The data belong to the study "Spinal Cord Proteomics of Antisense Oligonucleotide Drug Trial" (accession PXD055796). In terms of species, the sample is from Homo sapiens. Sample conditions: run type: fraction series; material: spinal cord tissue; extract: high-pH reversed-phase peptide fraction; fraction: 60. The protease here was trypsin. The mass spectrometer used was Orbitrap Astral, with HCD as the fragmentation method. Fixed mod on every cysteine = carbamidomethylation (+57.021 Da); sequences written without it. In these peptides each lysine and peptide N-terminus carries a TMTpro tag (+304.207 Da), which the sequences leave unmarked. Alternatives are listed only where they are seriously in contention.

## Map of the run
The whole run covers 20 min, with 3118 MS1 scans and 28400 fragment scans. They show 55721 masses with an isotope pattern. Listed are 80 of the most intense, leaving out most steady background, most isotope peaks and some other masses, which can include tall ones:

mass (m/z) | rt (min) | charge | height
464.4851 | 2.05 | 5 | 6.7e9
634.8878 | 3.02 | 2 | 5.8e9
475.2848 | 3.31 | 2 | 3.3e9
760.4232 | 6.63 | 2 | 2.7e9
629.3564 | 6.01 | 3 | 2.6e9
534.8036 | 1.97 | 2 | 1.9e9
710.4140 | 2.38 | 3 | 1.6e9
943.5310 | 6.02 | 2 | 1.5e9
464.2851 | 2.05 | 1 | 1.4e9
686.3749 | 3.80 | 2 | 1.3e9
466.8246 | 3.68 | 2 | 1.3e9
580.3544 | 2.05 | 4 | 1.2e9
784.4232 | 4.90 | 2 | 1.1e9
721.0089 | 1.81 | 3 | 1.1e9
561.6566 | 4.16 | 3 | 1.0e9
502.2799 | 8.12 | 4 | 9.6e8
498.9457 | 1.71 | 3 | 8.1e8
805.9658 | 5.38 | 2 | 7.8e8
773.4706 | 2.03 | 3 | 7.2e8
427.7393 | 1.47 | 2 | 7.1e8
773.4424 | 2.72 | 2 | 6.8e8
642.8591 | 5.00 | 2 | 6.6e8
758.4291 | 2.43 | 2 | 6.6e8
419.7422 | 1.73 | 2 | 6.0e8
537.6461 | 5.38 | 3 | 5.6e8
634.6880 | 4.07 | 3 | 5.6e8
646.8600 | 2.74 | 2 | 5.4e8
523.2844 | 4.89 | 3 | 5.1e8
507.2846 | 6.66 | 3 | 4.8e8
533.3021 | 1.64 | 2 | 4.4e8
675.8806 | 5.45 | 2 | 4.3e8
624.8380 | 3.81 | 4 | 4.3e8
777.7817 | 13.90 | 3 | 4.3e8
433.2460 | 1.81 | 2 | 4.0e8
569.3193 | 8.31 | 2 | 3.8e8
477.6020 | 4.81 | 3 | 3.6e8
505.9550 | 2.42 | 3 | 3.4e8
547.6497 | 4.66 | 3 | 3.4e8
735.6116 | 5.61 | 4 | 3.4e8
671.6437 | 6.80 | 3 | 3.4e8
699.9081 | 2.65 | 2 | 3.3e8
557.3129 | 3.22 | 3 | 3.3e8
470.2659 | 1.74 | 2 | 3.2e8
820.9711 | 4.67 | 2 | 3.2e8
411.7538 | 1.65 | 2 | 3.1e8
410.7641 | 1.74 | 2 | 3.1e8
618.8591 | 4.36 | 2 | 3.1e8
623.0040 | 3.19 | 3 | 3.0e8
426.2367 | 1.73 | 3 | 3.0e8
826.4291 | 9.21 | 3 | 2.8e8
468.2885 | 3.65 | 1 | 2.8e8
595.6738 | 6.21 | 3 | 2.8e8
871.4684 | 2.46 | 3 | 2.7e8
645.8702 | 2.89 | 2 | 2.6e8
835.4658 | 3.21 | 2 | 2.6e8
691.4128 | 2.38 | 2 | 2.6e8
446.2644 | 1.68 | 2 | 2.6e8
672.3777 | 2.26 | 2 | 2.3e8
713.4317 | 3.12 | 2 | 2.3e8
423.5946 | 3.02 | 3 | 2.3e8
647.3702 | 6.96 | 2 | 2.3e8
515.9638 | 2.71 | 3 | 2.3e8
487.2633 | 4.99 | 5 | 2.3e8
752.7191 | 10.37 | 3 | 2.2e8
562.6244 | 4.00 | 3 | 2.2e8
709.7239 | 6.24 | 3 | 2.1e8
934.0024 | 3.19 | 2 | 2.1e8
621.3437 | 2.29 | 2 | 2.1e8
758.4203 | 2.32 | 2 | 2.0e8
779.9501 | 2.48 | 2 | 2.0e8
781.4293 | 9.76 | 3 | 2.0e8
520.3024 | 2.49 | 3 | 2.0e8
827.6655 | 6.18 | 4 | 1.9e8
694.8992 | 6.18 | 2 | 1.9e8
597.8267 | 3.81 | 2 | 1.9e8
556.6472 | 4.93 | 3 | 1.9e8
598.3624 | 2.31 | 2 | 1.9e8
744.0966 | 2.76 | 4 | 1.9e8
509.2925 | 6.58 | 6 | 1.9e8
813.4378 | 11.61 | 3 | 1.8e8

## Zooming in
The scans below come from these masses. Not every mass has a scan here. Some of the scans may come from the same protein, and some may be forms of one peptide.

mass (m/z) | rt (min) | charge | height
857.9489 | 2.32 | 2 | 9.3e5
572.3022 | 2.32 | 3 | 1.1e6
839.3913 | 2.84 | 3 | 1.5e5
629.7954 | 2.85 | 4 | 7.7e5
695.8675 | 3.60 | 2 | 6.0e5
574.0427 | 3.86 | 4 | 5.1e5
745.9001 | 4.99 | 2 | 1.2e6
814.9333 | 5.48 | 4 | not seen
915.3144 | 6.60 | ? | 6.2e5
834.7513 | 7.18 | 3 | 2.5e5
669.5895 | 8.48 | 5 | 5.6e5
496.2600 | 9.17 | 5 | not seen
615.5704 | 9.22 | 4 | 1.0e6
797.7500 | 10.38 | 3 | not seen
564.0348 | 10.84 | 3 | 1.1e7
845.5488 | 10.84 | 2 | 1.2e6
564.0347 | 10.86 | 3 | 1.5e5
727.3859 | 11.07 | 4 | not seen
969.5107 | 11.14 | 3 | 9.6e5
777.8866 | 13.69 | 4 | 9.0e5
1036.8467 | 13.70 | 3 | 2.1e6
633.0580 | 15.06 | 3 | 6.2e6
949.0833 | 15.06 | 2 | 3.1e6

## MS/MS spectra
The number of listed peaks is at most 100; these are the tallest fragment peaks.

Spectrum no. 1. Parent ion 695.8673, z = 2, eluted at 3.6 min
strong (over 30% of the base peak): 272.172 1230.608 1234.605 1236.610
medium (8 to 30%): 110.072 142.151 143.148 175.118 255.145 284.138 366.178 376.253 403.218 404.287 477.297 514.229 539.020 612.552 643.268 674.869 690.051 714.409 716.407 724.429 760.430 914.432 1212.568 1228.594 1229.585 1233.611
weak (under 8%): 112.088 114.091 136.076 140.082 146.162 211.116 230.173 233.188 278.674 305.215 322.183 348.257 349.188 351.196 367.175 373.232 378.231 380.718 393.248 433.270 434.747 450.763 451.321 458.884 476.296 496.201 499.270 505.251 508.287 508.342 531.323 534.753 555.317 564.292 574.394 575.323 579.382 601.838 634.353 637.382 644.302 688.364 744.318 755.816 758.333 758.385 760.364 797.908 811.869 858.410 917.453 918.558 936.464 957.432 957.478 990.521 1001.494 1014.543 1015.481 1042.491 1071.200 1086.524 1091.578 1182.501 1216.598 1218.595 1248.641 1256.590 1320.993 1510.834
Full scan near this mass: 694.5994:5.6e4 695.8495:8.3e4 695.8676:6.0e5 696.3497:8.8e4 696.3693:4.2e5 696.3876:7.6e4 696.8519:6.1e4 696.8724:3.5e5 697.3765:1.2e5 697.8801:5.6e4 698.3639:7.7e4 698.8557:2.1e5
Fragment ions:
| m/z | ion |
|---|---|
| 272.172 | y2 |
| 175.118 | y1 |
| 376.253 | b1 |
| 477.297 | b2 |
| 643.268 | internal PWTEE |
| 255.145 | y2-NH3 |
| 914.432 | y7 |
| 514.229 | internal PWTE |
| 760.430 | b4 |
| 1015.481 | y8 |
| 112.088 | immonium R-NH3 |
| 305.215 | tag ion |
| 348.257 | a1 |
| 990.521 | b6 |
Sequence: ATPWTEEPR (prob. 99%)

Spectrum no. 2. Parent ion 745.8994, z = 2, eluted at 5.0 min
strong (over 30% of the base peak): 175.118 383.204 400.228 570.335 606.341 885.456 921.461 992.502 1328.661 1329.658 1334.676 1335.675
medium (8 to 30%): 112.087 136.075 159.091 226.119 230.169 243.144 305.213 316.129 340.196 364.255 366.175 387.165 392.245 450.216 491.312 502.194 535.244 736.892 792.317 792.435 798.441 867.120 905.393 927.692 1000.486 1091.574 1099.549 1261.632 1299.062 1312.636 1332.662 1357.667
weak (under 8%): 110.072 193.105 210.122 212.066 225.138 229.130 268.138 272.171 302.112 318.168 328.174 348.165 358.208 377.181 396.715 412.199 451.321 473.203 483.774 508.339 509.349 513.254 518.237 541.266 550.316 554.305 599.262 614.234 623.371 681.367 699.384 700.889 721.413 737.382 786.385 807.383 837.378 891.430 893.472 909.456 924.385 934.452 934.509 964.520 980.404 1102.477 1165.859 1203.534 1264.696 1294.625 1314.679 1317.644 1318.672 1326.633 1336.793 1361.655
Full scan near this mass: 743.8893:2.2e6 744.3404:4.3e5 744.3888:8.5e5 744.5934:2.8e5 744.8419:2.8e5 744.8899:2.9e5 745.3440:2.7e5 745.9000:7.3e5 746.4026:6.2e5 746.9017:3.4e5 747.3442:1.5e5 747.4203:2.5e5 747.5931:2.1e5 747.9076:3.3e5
Fragment ions:
| m/z | ion |
|---|---|
| 885.456 | y7 |
| 606.341 | b3 |
| 570.335 | y5 |
| 400.228 | y3 |
| 992.502 | b6 |
| 383.204 | y3-NH3 |
| 175.118 | y1 |
| 921.461 | b5 |
| 226.119 | internal PQ |
| 491.312 | b2 |
| 392.245 | b1 |
| 112.087 | immonium R-NH3 |
| 1000.486 | y8 |
| 316.129 | internal WE |
| 159.091 | immonium W |
| 1099.549 | y9 |
| 736.892 | p-H2O²⁺ |
| 364.255 | a1 |
| 1091.574 | b7 |
| 502.194 | internal DWEA |
| 387.165 | internal WEA |
| 305.213 | tag ion |
| 893.472 | a5 |
| 302.112 | internal DW |
| 541.266 | y9-H2O²⁺ |
| 681.367 | y6-H2O |
| 699.384 | y6 |
| 737.382 | p-NH3²⁺ |
Sequence: SVDWEAVPQR (prob. 99%)

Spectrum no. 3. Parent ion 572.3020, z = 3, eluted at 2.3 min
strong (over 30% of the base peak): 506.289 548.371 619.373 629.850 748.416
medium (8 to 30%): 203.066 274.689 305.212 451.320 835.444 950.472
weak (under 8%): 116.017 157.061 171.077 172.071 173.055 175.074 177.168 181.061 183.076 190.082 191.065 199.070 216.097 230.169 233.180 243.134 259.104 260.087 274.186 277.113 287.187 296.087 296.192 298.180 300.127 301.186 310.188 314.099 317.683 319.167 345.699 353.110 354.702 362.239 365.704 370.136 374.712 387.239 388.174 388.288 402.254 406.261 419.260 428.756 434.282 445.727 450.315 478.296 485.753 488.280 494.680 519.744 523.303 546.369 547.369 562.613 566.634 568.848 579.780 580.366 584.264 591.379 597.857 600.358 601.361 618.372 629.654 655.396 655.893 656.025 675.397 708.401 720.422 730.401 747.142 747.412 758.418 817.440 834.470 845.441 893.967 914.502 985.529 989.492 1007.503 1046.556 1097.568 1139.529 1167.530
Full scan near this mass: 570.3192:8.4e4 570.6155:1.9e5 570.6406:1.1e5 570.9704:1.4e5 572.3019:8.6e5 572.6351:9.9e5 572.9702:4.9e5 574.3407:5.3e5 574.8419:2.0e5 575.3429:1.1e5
Fragment ions:
| m/z | ion |
|---|---|
| 548.371 | y2 |
| 619.373 | b4 |
| 506.289 | b3 |
| 748.416 | b5 |
| 274.689 | y2²⁺ |
| 451.320 | y1 |
| 203.066 | internal SD |
| 950.472 | b7 |
| 305.212 | tag ion |
| 835.444 | b6 |
| 1167.530 | b9 |
| 591.379 | a4 |
| 601.361 | b4-H2O |
| 488.280 | b3-H2O |
| 817.440 | b6-H2O |
| 1007.503 | b8 |
| 1139.529 | a9 |
| 478.296 | a3 |
| 260.087 | internal SDG |
| 354.702 | y3²⁺ |
| 419.260 | b2 |
| 747.412 | y4-H2O |
| 720.422 | a5 |
| 243.134 | internal LE |
| 362.239 | b1 |
| 730.401 | b5-H2O |
| 708.401 | y3 |
| 173.055 | internal DG |
| 566.634 | p-NH3³⁺ |
| 989.492 | b8-H2O |
Sequence: GGSLESDGCPK (prob. 99%)

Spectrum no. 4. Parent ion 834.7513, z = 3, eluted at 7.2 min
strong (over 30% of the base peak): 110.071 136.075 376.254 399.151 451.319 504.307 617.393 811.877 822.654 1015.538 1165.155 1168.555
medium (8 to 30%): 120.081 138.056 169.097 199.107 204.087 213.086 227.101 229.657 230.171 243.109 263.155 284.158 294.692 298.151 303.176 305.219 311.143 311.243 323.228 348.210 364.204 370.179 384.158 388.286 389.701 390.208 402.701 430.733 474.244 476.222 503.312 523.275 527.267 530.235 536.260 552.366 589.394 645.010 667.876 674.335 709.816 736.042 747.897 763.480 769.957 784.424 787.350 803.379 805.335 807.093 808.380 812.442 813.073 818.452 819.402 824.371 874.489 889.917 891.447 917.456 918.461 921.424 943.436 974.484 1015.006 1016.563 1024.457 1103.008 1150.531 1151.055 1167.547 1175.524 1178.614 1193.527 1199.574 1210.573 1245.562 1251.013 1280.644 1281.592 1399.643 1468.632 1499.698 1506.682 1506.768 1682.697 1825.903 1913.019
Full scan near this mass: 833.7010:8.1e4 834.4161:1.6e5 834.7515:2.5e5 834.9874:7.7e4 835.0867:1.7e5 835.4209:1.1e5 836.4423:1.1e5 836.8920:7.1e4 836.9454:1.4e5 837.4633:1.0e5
Fragment ions:
| m/z | ion |
|---|---|
| 617.393 | b3 |
| 136.075 | immonium Y |
| 1015.538 | b7 |
| 504.307 | b2 |
| 399.151 | internal PEGD |
| 110.071 | immonium H |
| 376.254 | b1 |
| 390.208 | y4 |
| 674.335 | y6 |
| 803.379 | y7 |
| 527.267 | y5 |
| 120.081 | immonium F |
| 589.394 | a3 |
| 303.176 | y3 |
Sequence: AQIPEGDYLSYREFHSAGR picked at isotope +2 (prob. 90%)

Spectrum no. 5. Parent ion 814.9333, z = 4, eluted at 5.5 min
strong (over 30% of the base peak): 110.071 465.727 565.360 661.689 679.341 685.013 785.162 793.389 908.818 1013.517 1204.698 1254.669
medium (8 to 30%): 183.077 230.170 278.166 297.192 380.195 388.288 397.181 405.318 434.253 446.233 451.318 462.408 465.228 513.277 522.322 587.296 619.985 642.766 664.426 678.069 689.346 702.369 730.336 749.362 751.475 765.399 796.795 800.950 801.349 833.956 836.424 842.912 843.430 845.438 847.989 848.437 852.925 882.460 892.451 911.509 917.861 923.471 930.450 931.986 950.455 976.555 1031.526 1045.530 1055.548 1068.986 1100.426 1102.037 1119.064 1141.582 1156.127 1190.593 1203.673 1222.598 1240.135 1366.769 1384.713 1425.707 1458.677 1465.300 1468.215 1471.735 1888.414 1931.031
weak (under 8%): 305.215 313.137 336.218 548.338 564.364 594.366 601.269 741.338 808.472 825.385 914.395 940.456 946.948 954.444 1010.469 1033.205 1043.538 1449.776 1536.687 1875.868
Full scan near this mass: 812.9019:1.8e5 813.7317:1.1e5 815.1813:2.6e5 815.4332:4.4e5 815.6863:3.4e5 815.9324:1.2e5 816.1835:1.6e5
Fragment ions:
| m/z | ion |
|---|---|
| 465.727 | b5²⁺ |
| 110.071 | immonium H |
| 565.360 | y2 |
| 685.013 | b12³⁺ |
| 1204.698 | y8 |
| 793.389 | b4 |
| 751.475 | y4 |
| 930.450 | b5 |
| 664.426 | y3 |
| 451.318 | y1 |
| 380.195 | internal EHL |
| 976.555 | y6-NH3 |
| 765.399 | a4 |
| 434.253 | b1 |
| 1043.538 | b6 |
| 305.215 | tag ion |
| 548.338 | y2-NH3 |
Sequence: EETEHLENGNKYPNLESVNK (prob. 90%)

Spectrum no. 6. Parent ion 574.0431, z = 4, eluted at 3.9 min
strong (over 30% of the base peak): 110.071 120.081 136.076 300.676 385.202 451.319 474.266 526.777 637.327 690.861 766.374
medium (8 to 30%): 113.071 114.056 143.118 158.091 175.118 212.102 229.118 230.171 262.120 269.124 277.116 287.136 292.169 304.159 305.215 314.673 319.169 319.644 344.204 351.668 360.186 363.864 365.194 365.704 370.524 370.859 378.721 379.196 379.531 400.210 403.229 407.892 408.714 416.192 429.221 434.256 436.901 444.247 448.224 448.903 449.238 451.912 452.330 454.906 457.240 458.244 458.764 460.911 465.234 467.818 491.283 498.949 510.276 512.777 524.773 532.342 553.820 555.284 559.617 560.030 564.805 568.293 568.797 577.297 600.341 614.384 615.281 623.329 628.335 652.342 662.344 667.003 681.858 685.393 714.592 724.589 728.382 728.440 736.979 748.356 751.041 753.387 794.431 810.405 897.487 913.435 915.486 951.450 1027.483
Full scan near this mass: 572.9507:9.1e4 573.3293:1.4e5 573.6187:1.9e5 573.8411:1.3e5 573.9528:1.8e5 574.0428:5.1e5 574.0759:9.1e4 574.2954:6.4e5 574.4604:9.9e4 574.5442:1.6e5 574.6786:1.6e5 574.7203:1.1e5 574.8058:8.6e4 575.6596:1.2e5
Fragment ions:
| m/z | ion |
|---|---|
| 110.071 | immonium H |
| 637.327 | y5 |
| 136.076 | immonium Y |
| 120.081 | immonium F |
| 474.266 | y4 |
| 690.861 | b10²⁺ |
| 766.374 | y6 |
| 385.202 | b8³⁺ |
| 526.777 | b7²⁺ |
| 175.118 | y1 |
| 403.229 | y3 |
| 449.238 | b6-H2O²⁺ |
| 568.797 | b8-H2O²⁺ isotope |
| 408.714 | b5²⁺ |
| 1027.483 | y8 |
| 577.297 | b8²⁺ |
| 568.293 | b8-H2O²⁺ |
| 600.341 | a3 |
| 913.435 | y7 |
| 365.194 | b4²⁺ |
| 262.120 | internal NF |
| 229.118 | internal VE |
| 915.486 | b6 |
| 304.159 | y2 |
| 681.858 | b10-H2O²⁺ |
| 897.487 | b6-H2O |
| 491.283 | b2 |
| 434.256 | b1 |
| 458.244 | b6²⁺ |
| 287.136 | y2-NH3 |
| 628.335 | b3 |
| 748.356 | y6-H2O |
| 314.673 | b3²⁺ |
| 460.911 | b10³⁺ |
| 448.224 | y7-H2O²⁺ |
| 277.116 | internal FE |
| 305.215 | tag ion |
| 457.240 | y4-NH3 |
| 319.169 | y5²⁺ |
| 158.091 | y1-NH3 |
Sequence: EGHTSVHTLNFEYAVER (prob. 99%)

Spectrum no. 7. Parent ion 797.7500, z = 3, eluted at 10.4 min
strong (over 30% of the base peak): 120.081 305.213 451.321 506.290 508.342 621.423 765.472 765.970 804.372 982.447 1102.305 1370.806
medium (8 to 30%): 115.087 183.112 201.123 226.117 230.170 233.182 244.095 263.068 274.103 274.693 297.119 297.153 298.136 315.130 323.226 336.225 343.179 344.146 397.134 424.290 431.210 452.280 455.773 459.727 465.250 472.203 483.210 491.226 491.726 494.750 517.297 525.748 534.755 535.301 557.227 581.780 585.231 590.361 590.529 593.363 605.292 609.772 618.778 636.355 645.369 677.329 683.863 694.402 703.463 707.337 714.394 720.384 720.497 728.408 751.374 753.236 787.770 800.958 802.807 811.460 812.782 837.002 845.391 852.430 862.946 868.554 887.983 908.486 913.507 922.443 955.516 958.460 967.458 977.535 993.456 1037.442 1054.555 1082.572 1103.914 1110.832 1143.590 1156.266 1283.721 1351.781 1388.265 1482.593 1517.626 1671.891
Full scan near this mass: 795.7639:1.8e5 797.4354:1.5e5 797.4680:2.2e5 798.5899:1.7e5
Fragment ions:
| m/z | ion |
|---|---|
| 508.342 | y2 |
| 621.423 | y3 |
| 982.447 | b6 |
| 120.081 | immonium F |
| 451.321 | y1 |
| 305.213 | tag ion |
| 506.290 | b2 |
| 720.497 | y4 |
| 720.384 | b4 |
| 315.130 | internal ENA |
| 703.463 | y4-NH3 |
| 297.119 | internal ENA-H2O |
| 472.203 | internal EVEN |
Sequence: SNVDM[Oxidation]DFEVENAVLGK (prob. 90%)

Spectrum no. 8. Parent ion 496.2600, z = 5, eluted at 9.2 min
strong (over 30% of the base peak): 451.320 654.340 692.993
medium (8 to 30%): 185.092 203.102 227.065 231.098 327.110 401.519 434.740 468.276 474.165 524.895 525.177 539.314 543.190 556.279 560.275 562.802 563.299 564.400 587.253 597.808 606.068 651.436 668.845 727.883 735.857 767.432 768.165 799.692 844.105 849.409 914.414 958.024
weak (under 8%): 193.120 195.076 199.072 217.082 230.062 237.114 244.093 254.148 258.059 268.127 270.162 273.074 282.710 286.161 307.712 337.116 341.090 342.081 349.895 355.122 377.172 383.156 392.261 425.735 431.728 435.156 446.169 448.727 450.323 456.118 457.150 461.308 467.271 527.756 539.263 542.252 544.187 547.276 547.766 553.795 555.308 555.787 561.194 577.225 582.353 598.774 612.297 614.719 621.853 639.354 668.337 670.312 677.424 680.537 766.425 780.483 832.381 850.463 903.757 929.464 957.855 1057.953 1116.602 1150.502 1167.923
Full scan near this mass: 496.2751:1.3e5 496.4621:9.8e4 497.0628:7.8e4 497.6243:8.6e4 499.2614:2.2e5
Fragment ions:
| m/z | ion |
|---|---|
| 451.320 | y1 |
| 654.340 | b3 |
| 767.432 | b4 |
| 651.436 | y3 |
| 539.314 | b2 |
| 468.276 | b1 |
| 474.165 | internal PSCE |
| 564.400 | y2 |
| 562.802 | y7²⁺ |
| 553.795 | y7-H2O²⁺ |
| 780.483 | y4 |
| 561.194 | internal PSCES |
| 282.710 | y2²⁺ |
| 850.463 | b5-H2O |
Sequence: YADLTEDQLPSCESLK (prob. 99%)

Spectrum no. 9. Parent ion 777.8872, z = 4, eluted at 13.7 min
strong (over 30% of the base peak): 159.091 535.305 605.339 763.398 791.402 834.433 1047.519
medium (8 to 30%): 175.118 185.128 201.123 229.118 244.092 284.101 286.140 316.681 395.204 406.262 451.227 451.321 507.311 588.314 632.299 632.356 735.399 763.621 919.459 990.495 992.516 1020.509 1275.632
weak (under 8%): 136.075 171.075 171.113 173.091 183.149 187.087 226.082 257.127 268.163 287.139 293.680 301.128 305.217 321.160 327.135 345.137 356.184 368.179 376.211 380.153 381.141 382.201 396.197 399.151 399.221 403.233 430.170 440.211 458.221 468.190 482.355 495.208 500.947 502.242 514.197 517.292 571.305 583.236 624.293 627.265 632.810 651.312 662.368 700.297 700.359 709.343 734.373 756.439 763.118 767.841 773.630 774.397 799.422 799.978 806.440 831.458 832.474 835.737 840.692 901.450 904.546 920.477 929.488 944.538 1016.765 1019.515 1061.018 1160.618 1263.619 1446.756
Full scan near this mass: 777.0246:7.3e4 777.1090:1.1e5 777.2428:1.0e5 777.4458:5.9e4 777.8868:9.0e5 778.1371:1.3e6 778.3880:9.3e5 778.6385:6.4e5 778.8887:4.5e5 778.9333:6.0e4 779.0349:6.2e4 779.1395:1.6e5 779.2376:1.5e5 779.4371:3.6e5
Fragment ions:
| m/z | ion |
|---|---|
| 834.433 | b5 |
| 605.339 | y5 |
| 159.091 | immonium W |
| 535.305 | b2 |
| 791.402 | y7 |
| 1047.519 | y10 |
| 763.398 | b4 |
| 990.495 | y9 |
| 1020.509 | b6 |
| 451.227 | y8-H2O²⁺ |
| 286.140 | internal DLG |
| 229.118 | internal DL |
| 244.092 | internal NE |
| 201.123 | internal DL-CO |
| 919.459 | y8 |
| 406.262 | b1 |
| 175.118 | y1 |
| 735.399 | a4 |
| 507.311 | a2 |
| 588.314 | y5-NH3 |
| 632.356 | b3 |
| 395.204 | y3 |
| 1275.632 | y12 |
| 992.516 | a6 |
| 1160.618 | y11 |
| 171.113 | internal LG |
| 901.450 | y8-H2O |
| 226.082 | internal NE-H2O |
| 734.373 | y6 |
| 517.292 | b2-H2O |
| 136.075 | immonium Y |
| 301.128 | internal WN |
| 806.440 | a5 |
| 173.091 | internal TA |
| 399.221 | internal DLGL |
| 268.163 | internal PLG |
| 773.630 | p-NH3⁴⁺ |
| 345.137 | internal NET |
| 430.170 | internal WNE |
| 321.160 | y2-NH3 |
Sequence: TEPMAWNETADLGLDIGAQGEPLGYR (prob. 99%)

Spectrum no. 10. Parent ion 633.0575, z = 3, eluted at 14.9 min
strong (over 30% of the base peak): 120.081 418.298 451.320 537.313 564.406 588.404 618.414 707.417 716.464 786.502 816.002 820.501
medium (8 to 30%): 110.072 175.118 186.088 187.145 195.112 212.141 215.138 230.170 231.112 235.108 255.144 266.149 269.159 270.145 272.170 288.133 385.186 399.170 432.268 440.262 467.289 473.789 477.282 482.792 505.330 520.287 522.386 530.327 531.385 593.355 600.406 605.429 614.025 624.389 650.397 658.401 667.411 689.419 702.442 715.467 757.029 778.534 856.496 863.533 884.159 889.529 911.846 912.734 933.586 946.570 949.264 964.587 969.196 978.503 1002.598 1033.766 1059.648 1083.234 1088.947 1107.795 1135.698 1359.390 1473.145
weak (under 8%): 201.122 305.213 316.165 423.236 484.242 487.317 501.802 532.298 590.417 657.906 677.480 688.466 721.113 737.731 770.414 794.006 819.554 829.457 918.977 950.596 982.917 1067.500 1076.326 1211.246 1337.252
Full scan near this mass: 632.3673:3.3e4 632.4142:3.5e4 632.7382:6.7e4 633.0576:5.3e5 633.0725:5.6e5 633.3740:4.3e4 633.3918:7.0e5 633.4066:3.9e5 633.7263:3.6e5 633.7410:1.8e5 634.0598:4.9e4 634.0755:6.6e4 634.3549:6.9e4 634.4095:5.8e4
Fragment ions:
| m/z | ion |
|---|---|
| 120.081 | immonium F |
| 537.313 | y5 |
| 716.464 | b4 |
| 707.417 | y7 |
| 418.298 | b1 |
| 588.404 | b3 |
| 820.501 | y8 |
| 520.287 | y5-NH3 |
| 531.385 | b2 |
| 946.570 | b6-H2O |
| 269.159 | y5²⁺ |
| 933.586 | y9 |
| 650.397 | y6 |
| 266.149 | internal PPA |
| 863.533 | b5 |
| 964.587 | b6 |
| 272.170 | y2 |
| 440.262 | y4 |
| 1059.648 | b7-H2O |
| 255.144 | y2-NH3 |
| 467.289 | y9²⁺ |
| 175.118 | y1 |
| 305.213 | tag ion |
| 688.466 | a4 |
| 423.236 | y4-NH3 |
Sequence: LLGQFTLIGIPPAPR (prob. 99%)

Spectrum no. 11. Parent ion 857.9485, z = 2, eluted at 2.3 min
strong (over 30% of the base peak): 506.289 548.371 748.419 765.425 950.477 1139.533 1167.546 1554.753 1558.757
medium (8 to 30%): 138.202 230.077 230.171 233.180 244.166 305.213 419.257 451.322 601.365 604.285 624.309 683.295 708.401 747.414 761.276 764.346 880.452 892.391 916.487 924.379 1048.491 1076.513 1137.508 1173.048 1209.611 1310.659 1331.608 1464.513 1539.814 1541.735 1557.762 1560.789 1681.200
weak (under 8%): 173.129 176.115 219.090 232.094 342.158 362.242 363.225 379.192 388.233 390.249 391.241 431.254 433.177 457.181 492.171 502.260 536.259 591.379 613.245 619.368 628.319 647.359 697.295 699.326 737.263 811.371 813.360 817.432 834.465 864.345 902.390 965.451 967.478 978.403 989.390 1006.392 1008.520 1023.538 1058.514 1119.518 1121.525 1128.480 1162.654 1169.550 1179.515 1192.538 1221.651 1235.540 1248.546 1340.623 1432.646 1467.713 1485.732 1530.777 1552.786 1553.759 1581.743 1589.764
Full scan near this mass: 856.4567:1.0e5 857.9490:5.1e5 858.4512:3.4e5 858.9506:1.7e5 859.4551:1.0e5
The same neutral mass as scan 3, in a different charge state and at about the same time. The peaks in common include that scan's b3, b4, b5, b7, b9, y1, y2 and y3.
Fragment ions:
| m/z | ion |
|---|---|
| 548.371 | y2 |
| 950.477 | b7 |
| 748.419 | b5 |
| 765.425 | y4 |
| 1139.533 | a9 |
| 506.289 | b3 |
| 1167.546 | b9 |
| 305.213 | tag ion |
| 880.452 | y5 |
| 451.322 | y1 |
| 1209.611 | y8 |
| 419.257 | b2 |
| 601.365 | b4-H2O |
| 747.414 | y4-H2O |
| 708.401 | y3 |
| 817.432 | b6-H2O |
| 619.368 | b4 |
| 967.478 | y6 |
| 591.379 | a4 |
| 362.242 | b1 |
Sequence: GGSLESDGCPK (prob. 99%)

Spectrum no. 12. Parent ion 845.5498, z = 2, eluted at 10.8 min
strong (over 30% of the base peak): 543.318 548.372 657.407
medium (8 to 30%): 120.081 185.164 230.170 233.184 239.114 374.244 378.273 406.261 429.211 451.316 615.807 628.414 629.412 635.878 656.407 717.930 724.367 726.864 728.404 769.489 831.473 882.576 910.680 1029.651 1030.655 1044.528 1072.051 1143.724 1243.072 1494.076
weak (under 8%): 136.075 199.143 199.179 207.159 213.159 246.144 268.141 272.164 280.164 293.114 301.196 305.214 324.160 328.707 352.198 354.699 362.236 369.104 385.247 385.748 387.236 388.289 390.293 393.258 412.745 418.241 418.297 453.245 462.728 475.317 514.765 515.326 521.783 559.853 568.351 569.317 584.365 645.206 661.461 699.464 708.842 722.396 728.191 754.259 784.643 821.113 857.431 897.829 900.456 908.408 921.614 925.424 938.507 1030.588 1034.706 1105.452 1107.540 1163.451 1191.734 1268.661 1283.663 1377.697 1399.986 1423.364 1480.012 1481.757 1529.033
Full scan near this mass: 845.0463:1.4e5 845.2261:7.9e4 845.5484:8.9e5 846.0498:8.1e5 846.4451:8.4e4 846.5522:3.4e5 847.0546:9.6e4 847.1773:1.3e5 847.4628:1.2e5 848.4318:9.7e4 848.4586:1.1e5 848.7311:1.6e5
Fragment ions:
| m/z | ion |
|---|---|
| 548.372 | y2 |
| 543.318 | b2 |
| 656.407 | b3 |
| 882.576 | b5 |
| 769.489 | b4 |
| 451.316 | y1 |
| 120.081 | immonium F |
| 1030.655 | b6 isotope |
| 1029.651 | b6 |
| 378.273 | a1 |
| 628.414 | a3 |
| 406.261 | b1 |
| 374.244 | internal LLF |
| 661.461 | y3 |
| 921.614 | y5 |
| 1034.706 | y6 |
| 305.214 | tag ion |
| 385.247 | b4²⁺ |
| 515.326 | b6²⁺ |
Sequence: THILLFLPK (prob. 99%)

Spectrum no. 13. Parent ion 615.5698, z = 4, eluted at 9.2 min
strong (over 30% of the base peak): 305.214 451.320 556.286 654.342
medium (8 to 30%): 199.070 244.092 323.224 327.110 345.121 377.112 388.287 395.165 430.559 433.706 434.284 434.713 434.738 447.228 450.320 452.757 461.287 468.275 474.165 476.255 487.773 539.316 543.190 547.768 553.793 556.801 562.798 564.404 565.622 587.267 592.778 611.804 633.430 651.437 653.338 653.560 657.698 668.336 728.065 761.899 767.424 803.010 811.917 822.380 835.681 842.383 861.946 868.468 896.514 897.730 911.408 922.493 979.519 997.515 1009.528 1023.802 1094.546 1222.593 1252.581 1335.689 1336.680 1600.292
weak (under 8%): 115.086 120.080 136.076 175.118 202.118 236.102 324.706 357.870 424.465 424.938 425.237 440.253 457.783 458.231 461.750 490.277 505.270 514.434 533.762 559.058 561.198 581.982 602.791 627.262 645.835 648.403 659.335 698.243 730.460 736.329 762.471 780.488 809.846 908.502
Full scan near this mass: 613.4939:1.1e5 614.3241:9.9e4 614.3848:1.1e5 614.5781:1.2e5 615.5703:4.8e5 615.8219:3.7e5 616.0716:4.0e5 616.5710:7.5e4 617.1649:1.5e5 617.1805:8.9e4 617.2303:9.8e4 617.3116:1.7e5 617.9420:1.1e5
Compared with scan 8, this peptide measures about 18.01 Da lighter. Shared peaks include that scan's b2, b3, b4, y1, y2, y3, y4 and y7²⁺.
Fragment ions:
| m/z | ion |
|---|---|
| 654.342 | b3 |
| 451.320 | y1 |
| 305.214 | tag ion |
| 767.424 | b4 |
| 474.165 | internal PSCE |
| 539.316 | b2 |
| 553.793 | y7-H2O²⁺ |
| 468.275 | b1 |
| 1222.593 | b8 |
| 1009.528 | y6-H2O |
| 651.437 | y3 |
| 564.404 | y2 |
| 327.110 | internal PSC-H2O |
| 922.493 | y5-H2O |
| 562.798 | y7²⁺ |
| 997.515 | b6 |
| 633.430 | y3-H2O |
| 1094.546 | b7 |
| 345.121 | internal PSC |
| 979.519 | b6-H2O |
| 377.112 | internal SCE |
| 868.468 | b5 |
| 1335.689 | b9 |
| 461.750 | y5-H2O²⁺ |
| 762.471 | y4-H2O |
| 505.270 | y6-H2O²⁺ |
| 136.076 | immonium Y |
| 561.198 | internal PSCES |
| 780.488 | y4 |
Sequence: YADLTED[Dehydrated]QLPSCESLK (prob. 65%) / YADLTE[Dehydrated]DQLPSCESLK (prob. 10%) / YADLTEDQLPSCE[Dehydrated]SLK (prob. 5%)

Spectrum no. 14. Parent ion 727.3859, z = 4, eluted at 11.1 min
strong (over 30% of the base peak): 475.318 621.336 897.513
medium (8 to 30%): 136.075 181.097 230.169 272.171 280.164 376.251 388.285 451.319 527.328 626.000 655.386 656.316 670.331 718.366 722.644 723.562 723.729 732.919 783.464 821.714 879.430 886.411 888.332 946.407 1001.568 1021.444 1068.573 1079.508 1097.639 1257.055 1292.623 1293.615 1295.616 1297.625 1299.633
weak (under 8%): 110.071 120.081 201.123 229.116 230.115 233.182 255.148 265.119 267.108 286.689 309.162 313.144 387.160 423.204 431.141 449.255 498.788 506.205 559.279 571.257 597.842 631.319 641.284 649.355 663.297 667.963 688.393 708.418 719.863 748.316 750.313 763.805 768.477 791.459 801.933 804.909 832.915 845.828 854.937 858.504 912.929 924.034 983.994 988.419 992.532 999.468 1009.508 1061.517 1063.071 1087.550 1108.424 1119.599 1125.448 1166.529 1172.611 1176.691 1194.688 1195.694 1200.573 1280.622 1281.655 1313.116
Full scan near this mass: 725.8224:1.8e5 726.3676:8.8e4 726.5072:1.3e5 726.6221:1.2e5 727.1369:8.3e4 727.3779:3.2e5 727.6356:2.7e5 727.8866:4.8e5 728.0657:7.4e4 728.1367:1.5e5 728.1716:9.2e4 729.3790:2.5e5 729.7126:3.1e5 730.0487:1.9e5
Fragment ions:
| m/z | ion |
|---|---|
| 475.318 | b2 |
| 897.513 | b6 |
| 527.328 | y5 |
| 376.251 | b1 |
| 655.386 | y6 |
| 272.171 | y2 |
| 1097.639 | y10 |
| 783.464 | b5 |
| 498.788 | y9²⁺ |
| 768.477 | y7 |
| 431.141 | internal AEDD |
| 1195.694 | y11 isotope |
| 597.842 | y11²⁺ |
| 387.160 | internal NSNA |
| 1194.688 | y11 |
| 255.148 | y2-NH3 |
| 1176.691 | y11-H2O |
| 449.255 | y8²⁺ |
Sequence: AVPPNNSNAAEDDLPTVELQGVVPR (prob. 99%)

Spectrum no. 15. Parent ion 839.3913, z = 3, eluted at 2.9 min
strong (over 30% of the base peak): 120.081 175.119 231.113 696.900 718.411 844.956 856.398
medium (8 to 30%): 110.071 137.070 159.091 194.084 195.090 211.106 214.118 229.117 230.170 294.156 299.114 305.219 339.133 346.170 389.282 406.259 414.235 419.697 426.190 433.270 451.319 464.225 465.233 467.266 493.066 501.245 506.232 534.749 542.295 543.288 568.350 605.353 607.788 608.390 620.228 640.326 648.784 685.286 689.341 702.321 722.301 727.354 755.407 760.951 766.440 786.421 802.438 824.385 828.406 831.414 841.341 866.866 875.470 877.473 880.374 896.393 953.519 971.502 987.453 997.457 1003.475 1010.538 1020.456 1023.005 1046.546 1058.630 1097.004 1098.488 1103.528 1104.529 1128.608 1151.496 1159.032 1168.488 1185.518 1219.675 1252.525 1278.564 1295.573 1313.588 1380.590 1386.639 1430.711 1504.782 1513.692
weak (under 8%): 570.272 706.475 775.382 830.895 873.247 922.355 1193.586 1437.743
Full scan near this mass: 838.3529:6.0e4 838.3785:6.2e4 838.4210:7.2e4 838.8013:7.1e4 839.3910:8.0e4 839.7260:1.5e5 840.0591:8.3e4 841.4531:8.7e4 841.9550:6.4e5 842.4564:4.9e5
Fragment ions:
| m/z | ion |
|---|---|
| 856.398 | b5 |
| 120.081 | immonium F |
| 175.119 | y1 |
| 1185.518 | y10 |
| 1098.488 | y9 |
| 1104.529 | b7 |
| 997.457 | y8 |
| 727.354 | b4 |
| 896.393 | y7 |
| 648.784 | y11-NH3²⁺ |
| 685.286 | y5-NH3 |
| 542.295 | y4 |
| 1097.004 | b17-H2O²⁺ |
| 1003.475 | b6 |
| 640.326 | b3 |
| 828.406 | a5 |
| 1168.488 | y10-NH3 |
| 1295.573 | y11-H2O |
| 1513.692 | y13 |
| 702.321 | y5 |
| 110.071 | immonium H |
| 1313.588 | y11 |
| 426.190 | y3-NH3 |
| 830.895 | y14²⁺ |
Sequence: YGDSEFTVQSTTGHCVHMR (prob. 99%)

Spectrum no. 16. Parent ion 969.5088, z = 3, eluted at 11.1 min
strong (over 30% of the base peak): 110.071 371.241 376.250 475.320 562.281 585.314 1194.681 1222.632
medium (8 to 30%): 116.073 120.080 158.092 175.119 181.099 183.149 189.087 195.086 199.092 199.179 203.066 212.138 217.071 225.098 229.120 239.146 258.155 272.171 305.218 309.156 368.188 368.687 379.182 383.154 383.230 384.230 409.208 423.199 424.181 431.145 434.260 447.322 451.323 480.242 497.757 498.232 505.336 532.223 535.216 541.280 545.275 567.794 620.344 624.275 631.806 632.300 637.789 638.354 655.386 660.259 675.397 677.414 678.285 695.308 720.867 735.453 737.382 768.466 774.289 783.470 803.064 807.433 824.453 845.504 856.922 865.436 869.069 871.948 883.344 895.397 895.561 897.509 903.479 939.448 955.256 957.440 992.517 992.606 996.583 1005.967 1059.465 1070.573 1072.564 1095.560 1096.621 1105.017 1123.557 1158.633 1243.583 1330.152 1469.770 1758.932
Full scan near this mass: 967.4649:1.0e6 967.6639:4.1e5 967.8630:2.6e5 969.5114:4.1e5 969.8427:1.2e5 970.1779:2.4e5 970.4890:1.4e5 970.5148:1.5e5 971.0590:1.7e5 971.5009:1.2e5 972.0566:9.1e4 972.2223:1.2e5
Same neutral mass as scan 14, in a different charge state and at about the same time. The peaks in common include that scan's b1, b2, b5, b6, y2, y6, y7 and y11.
Fragment ions:
| m/z | ion |
|---|---|
| 475.320 | b2 |
| 1194.681 | y11 |
| 376.250 | b1 |
| 371.241 | y3 |
| 175.119 | y1 |
| 272.171 | y2 |
| 624.275 | internal PPNNSN |
| 897.509 | b6 |
| 447.322 | a2 |
| 309.156 | internal PPN |
| 996.583 | y9 |
| 158.092 | y1-NH3 |
| 768.466 | y7 |
| 423.199 | internal PPNN |
| 638.354 | y6-NH3 |
| 655.386 | y6 |
| 783.470 | b5 |
Sequence: AVPPNNSNAAEDDLPTVELQGVVPR (prob. 90%)

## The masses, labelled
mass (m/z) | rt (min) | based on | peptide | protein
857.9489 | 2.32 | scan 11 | GGSLESDGCPK | MECP2
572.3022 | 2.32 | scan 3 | GGSLESDGCPK | MECP2
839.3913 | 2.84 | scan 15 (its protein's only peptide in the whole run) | YGDSEFTVQSTTGHCVHMR | HNRNPF (rests on one peptide)
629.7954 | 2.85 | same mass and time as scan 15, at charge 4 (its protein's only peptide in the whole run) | YGDSEFTVQSTTGHCVHMR | HNRNPF (rests on one peptide)
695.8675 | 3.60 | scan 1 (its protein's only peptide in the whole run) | ATPWTEEPR | CNTFR (rests on one peptide)
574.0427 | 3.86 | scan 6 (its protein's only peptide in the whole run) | EGHTSVHTLNFEYAVER | SPG7 (rests on one peptide)
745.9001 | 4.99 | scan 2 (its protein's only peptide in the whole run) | SVDWEAVPQR | PRKX (rests on one peptide)
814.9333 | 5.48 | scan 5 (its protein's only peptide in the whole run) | EETEHLENGNKYPNLESVNK | ERBIN (rests on one peptide)
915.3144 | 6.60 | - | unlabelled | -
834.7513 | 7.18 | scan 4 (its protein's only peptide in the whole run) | AQIPEGDYLSYREFHSAGR picked at isotope +2 | ERBIN (rests on one peptide)
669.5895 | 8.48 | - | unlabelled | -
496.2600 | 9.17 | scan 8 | YADLTEDQLPSCESLK | PGAM1
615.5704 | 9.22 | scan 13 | YADLTED[Dehydrated]QLPSCESLK (uncertain) | PGAM1, if the peptide is right
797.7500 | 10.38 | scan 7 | SNVDM[Oxidation]DFEVENAVLGK | F13A1
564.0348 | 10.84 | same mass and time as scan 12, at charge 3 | THILLFLPK | P4HB
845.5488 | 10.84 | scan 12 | THILLFLPK | P4HB
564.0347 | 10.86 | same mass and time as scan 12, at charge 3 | THILLFLPK | P4HB
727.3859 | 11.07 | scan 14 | AVPPNNSNAAEDDLPTVELQGVVPR | F13A1
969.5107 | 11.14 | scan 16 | AVPPNNSNAAEDDLPTVELQGVVPR | F13A1
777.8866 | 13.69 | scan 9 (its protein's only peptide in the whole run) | TEPMAWNETADLGLDIGAQGEPLGYR | CTNNB1 (rests on one peptide)
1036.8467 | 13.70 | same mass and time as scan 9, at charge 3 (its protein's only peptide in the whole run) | TEPMAWNETADLGLDIGAQGEPLGYR | CTNNB1 (rests on one peptide)
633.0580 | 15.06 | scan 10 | LLGQFTLIGIPPAPR | HSPA9
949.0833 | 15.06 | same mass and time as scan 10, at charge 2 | LLGQFTLIGIPPAPR | HSPA9

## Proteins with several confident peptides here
- Scans 4 and 5: 2 peptides of Erbin (ERBIN, Q96RT1). These scans cover residues 802-821 and 1097-1115 of its 1412 residues.
- Scans 7, 14 and 16: 2 peptides of Coagulation factor XIII A chain (F13A1, P00488). These scans cover residues 14-38 and 517-532 of its 732 residues.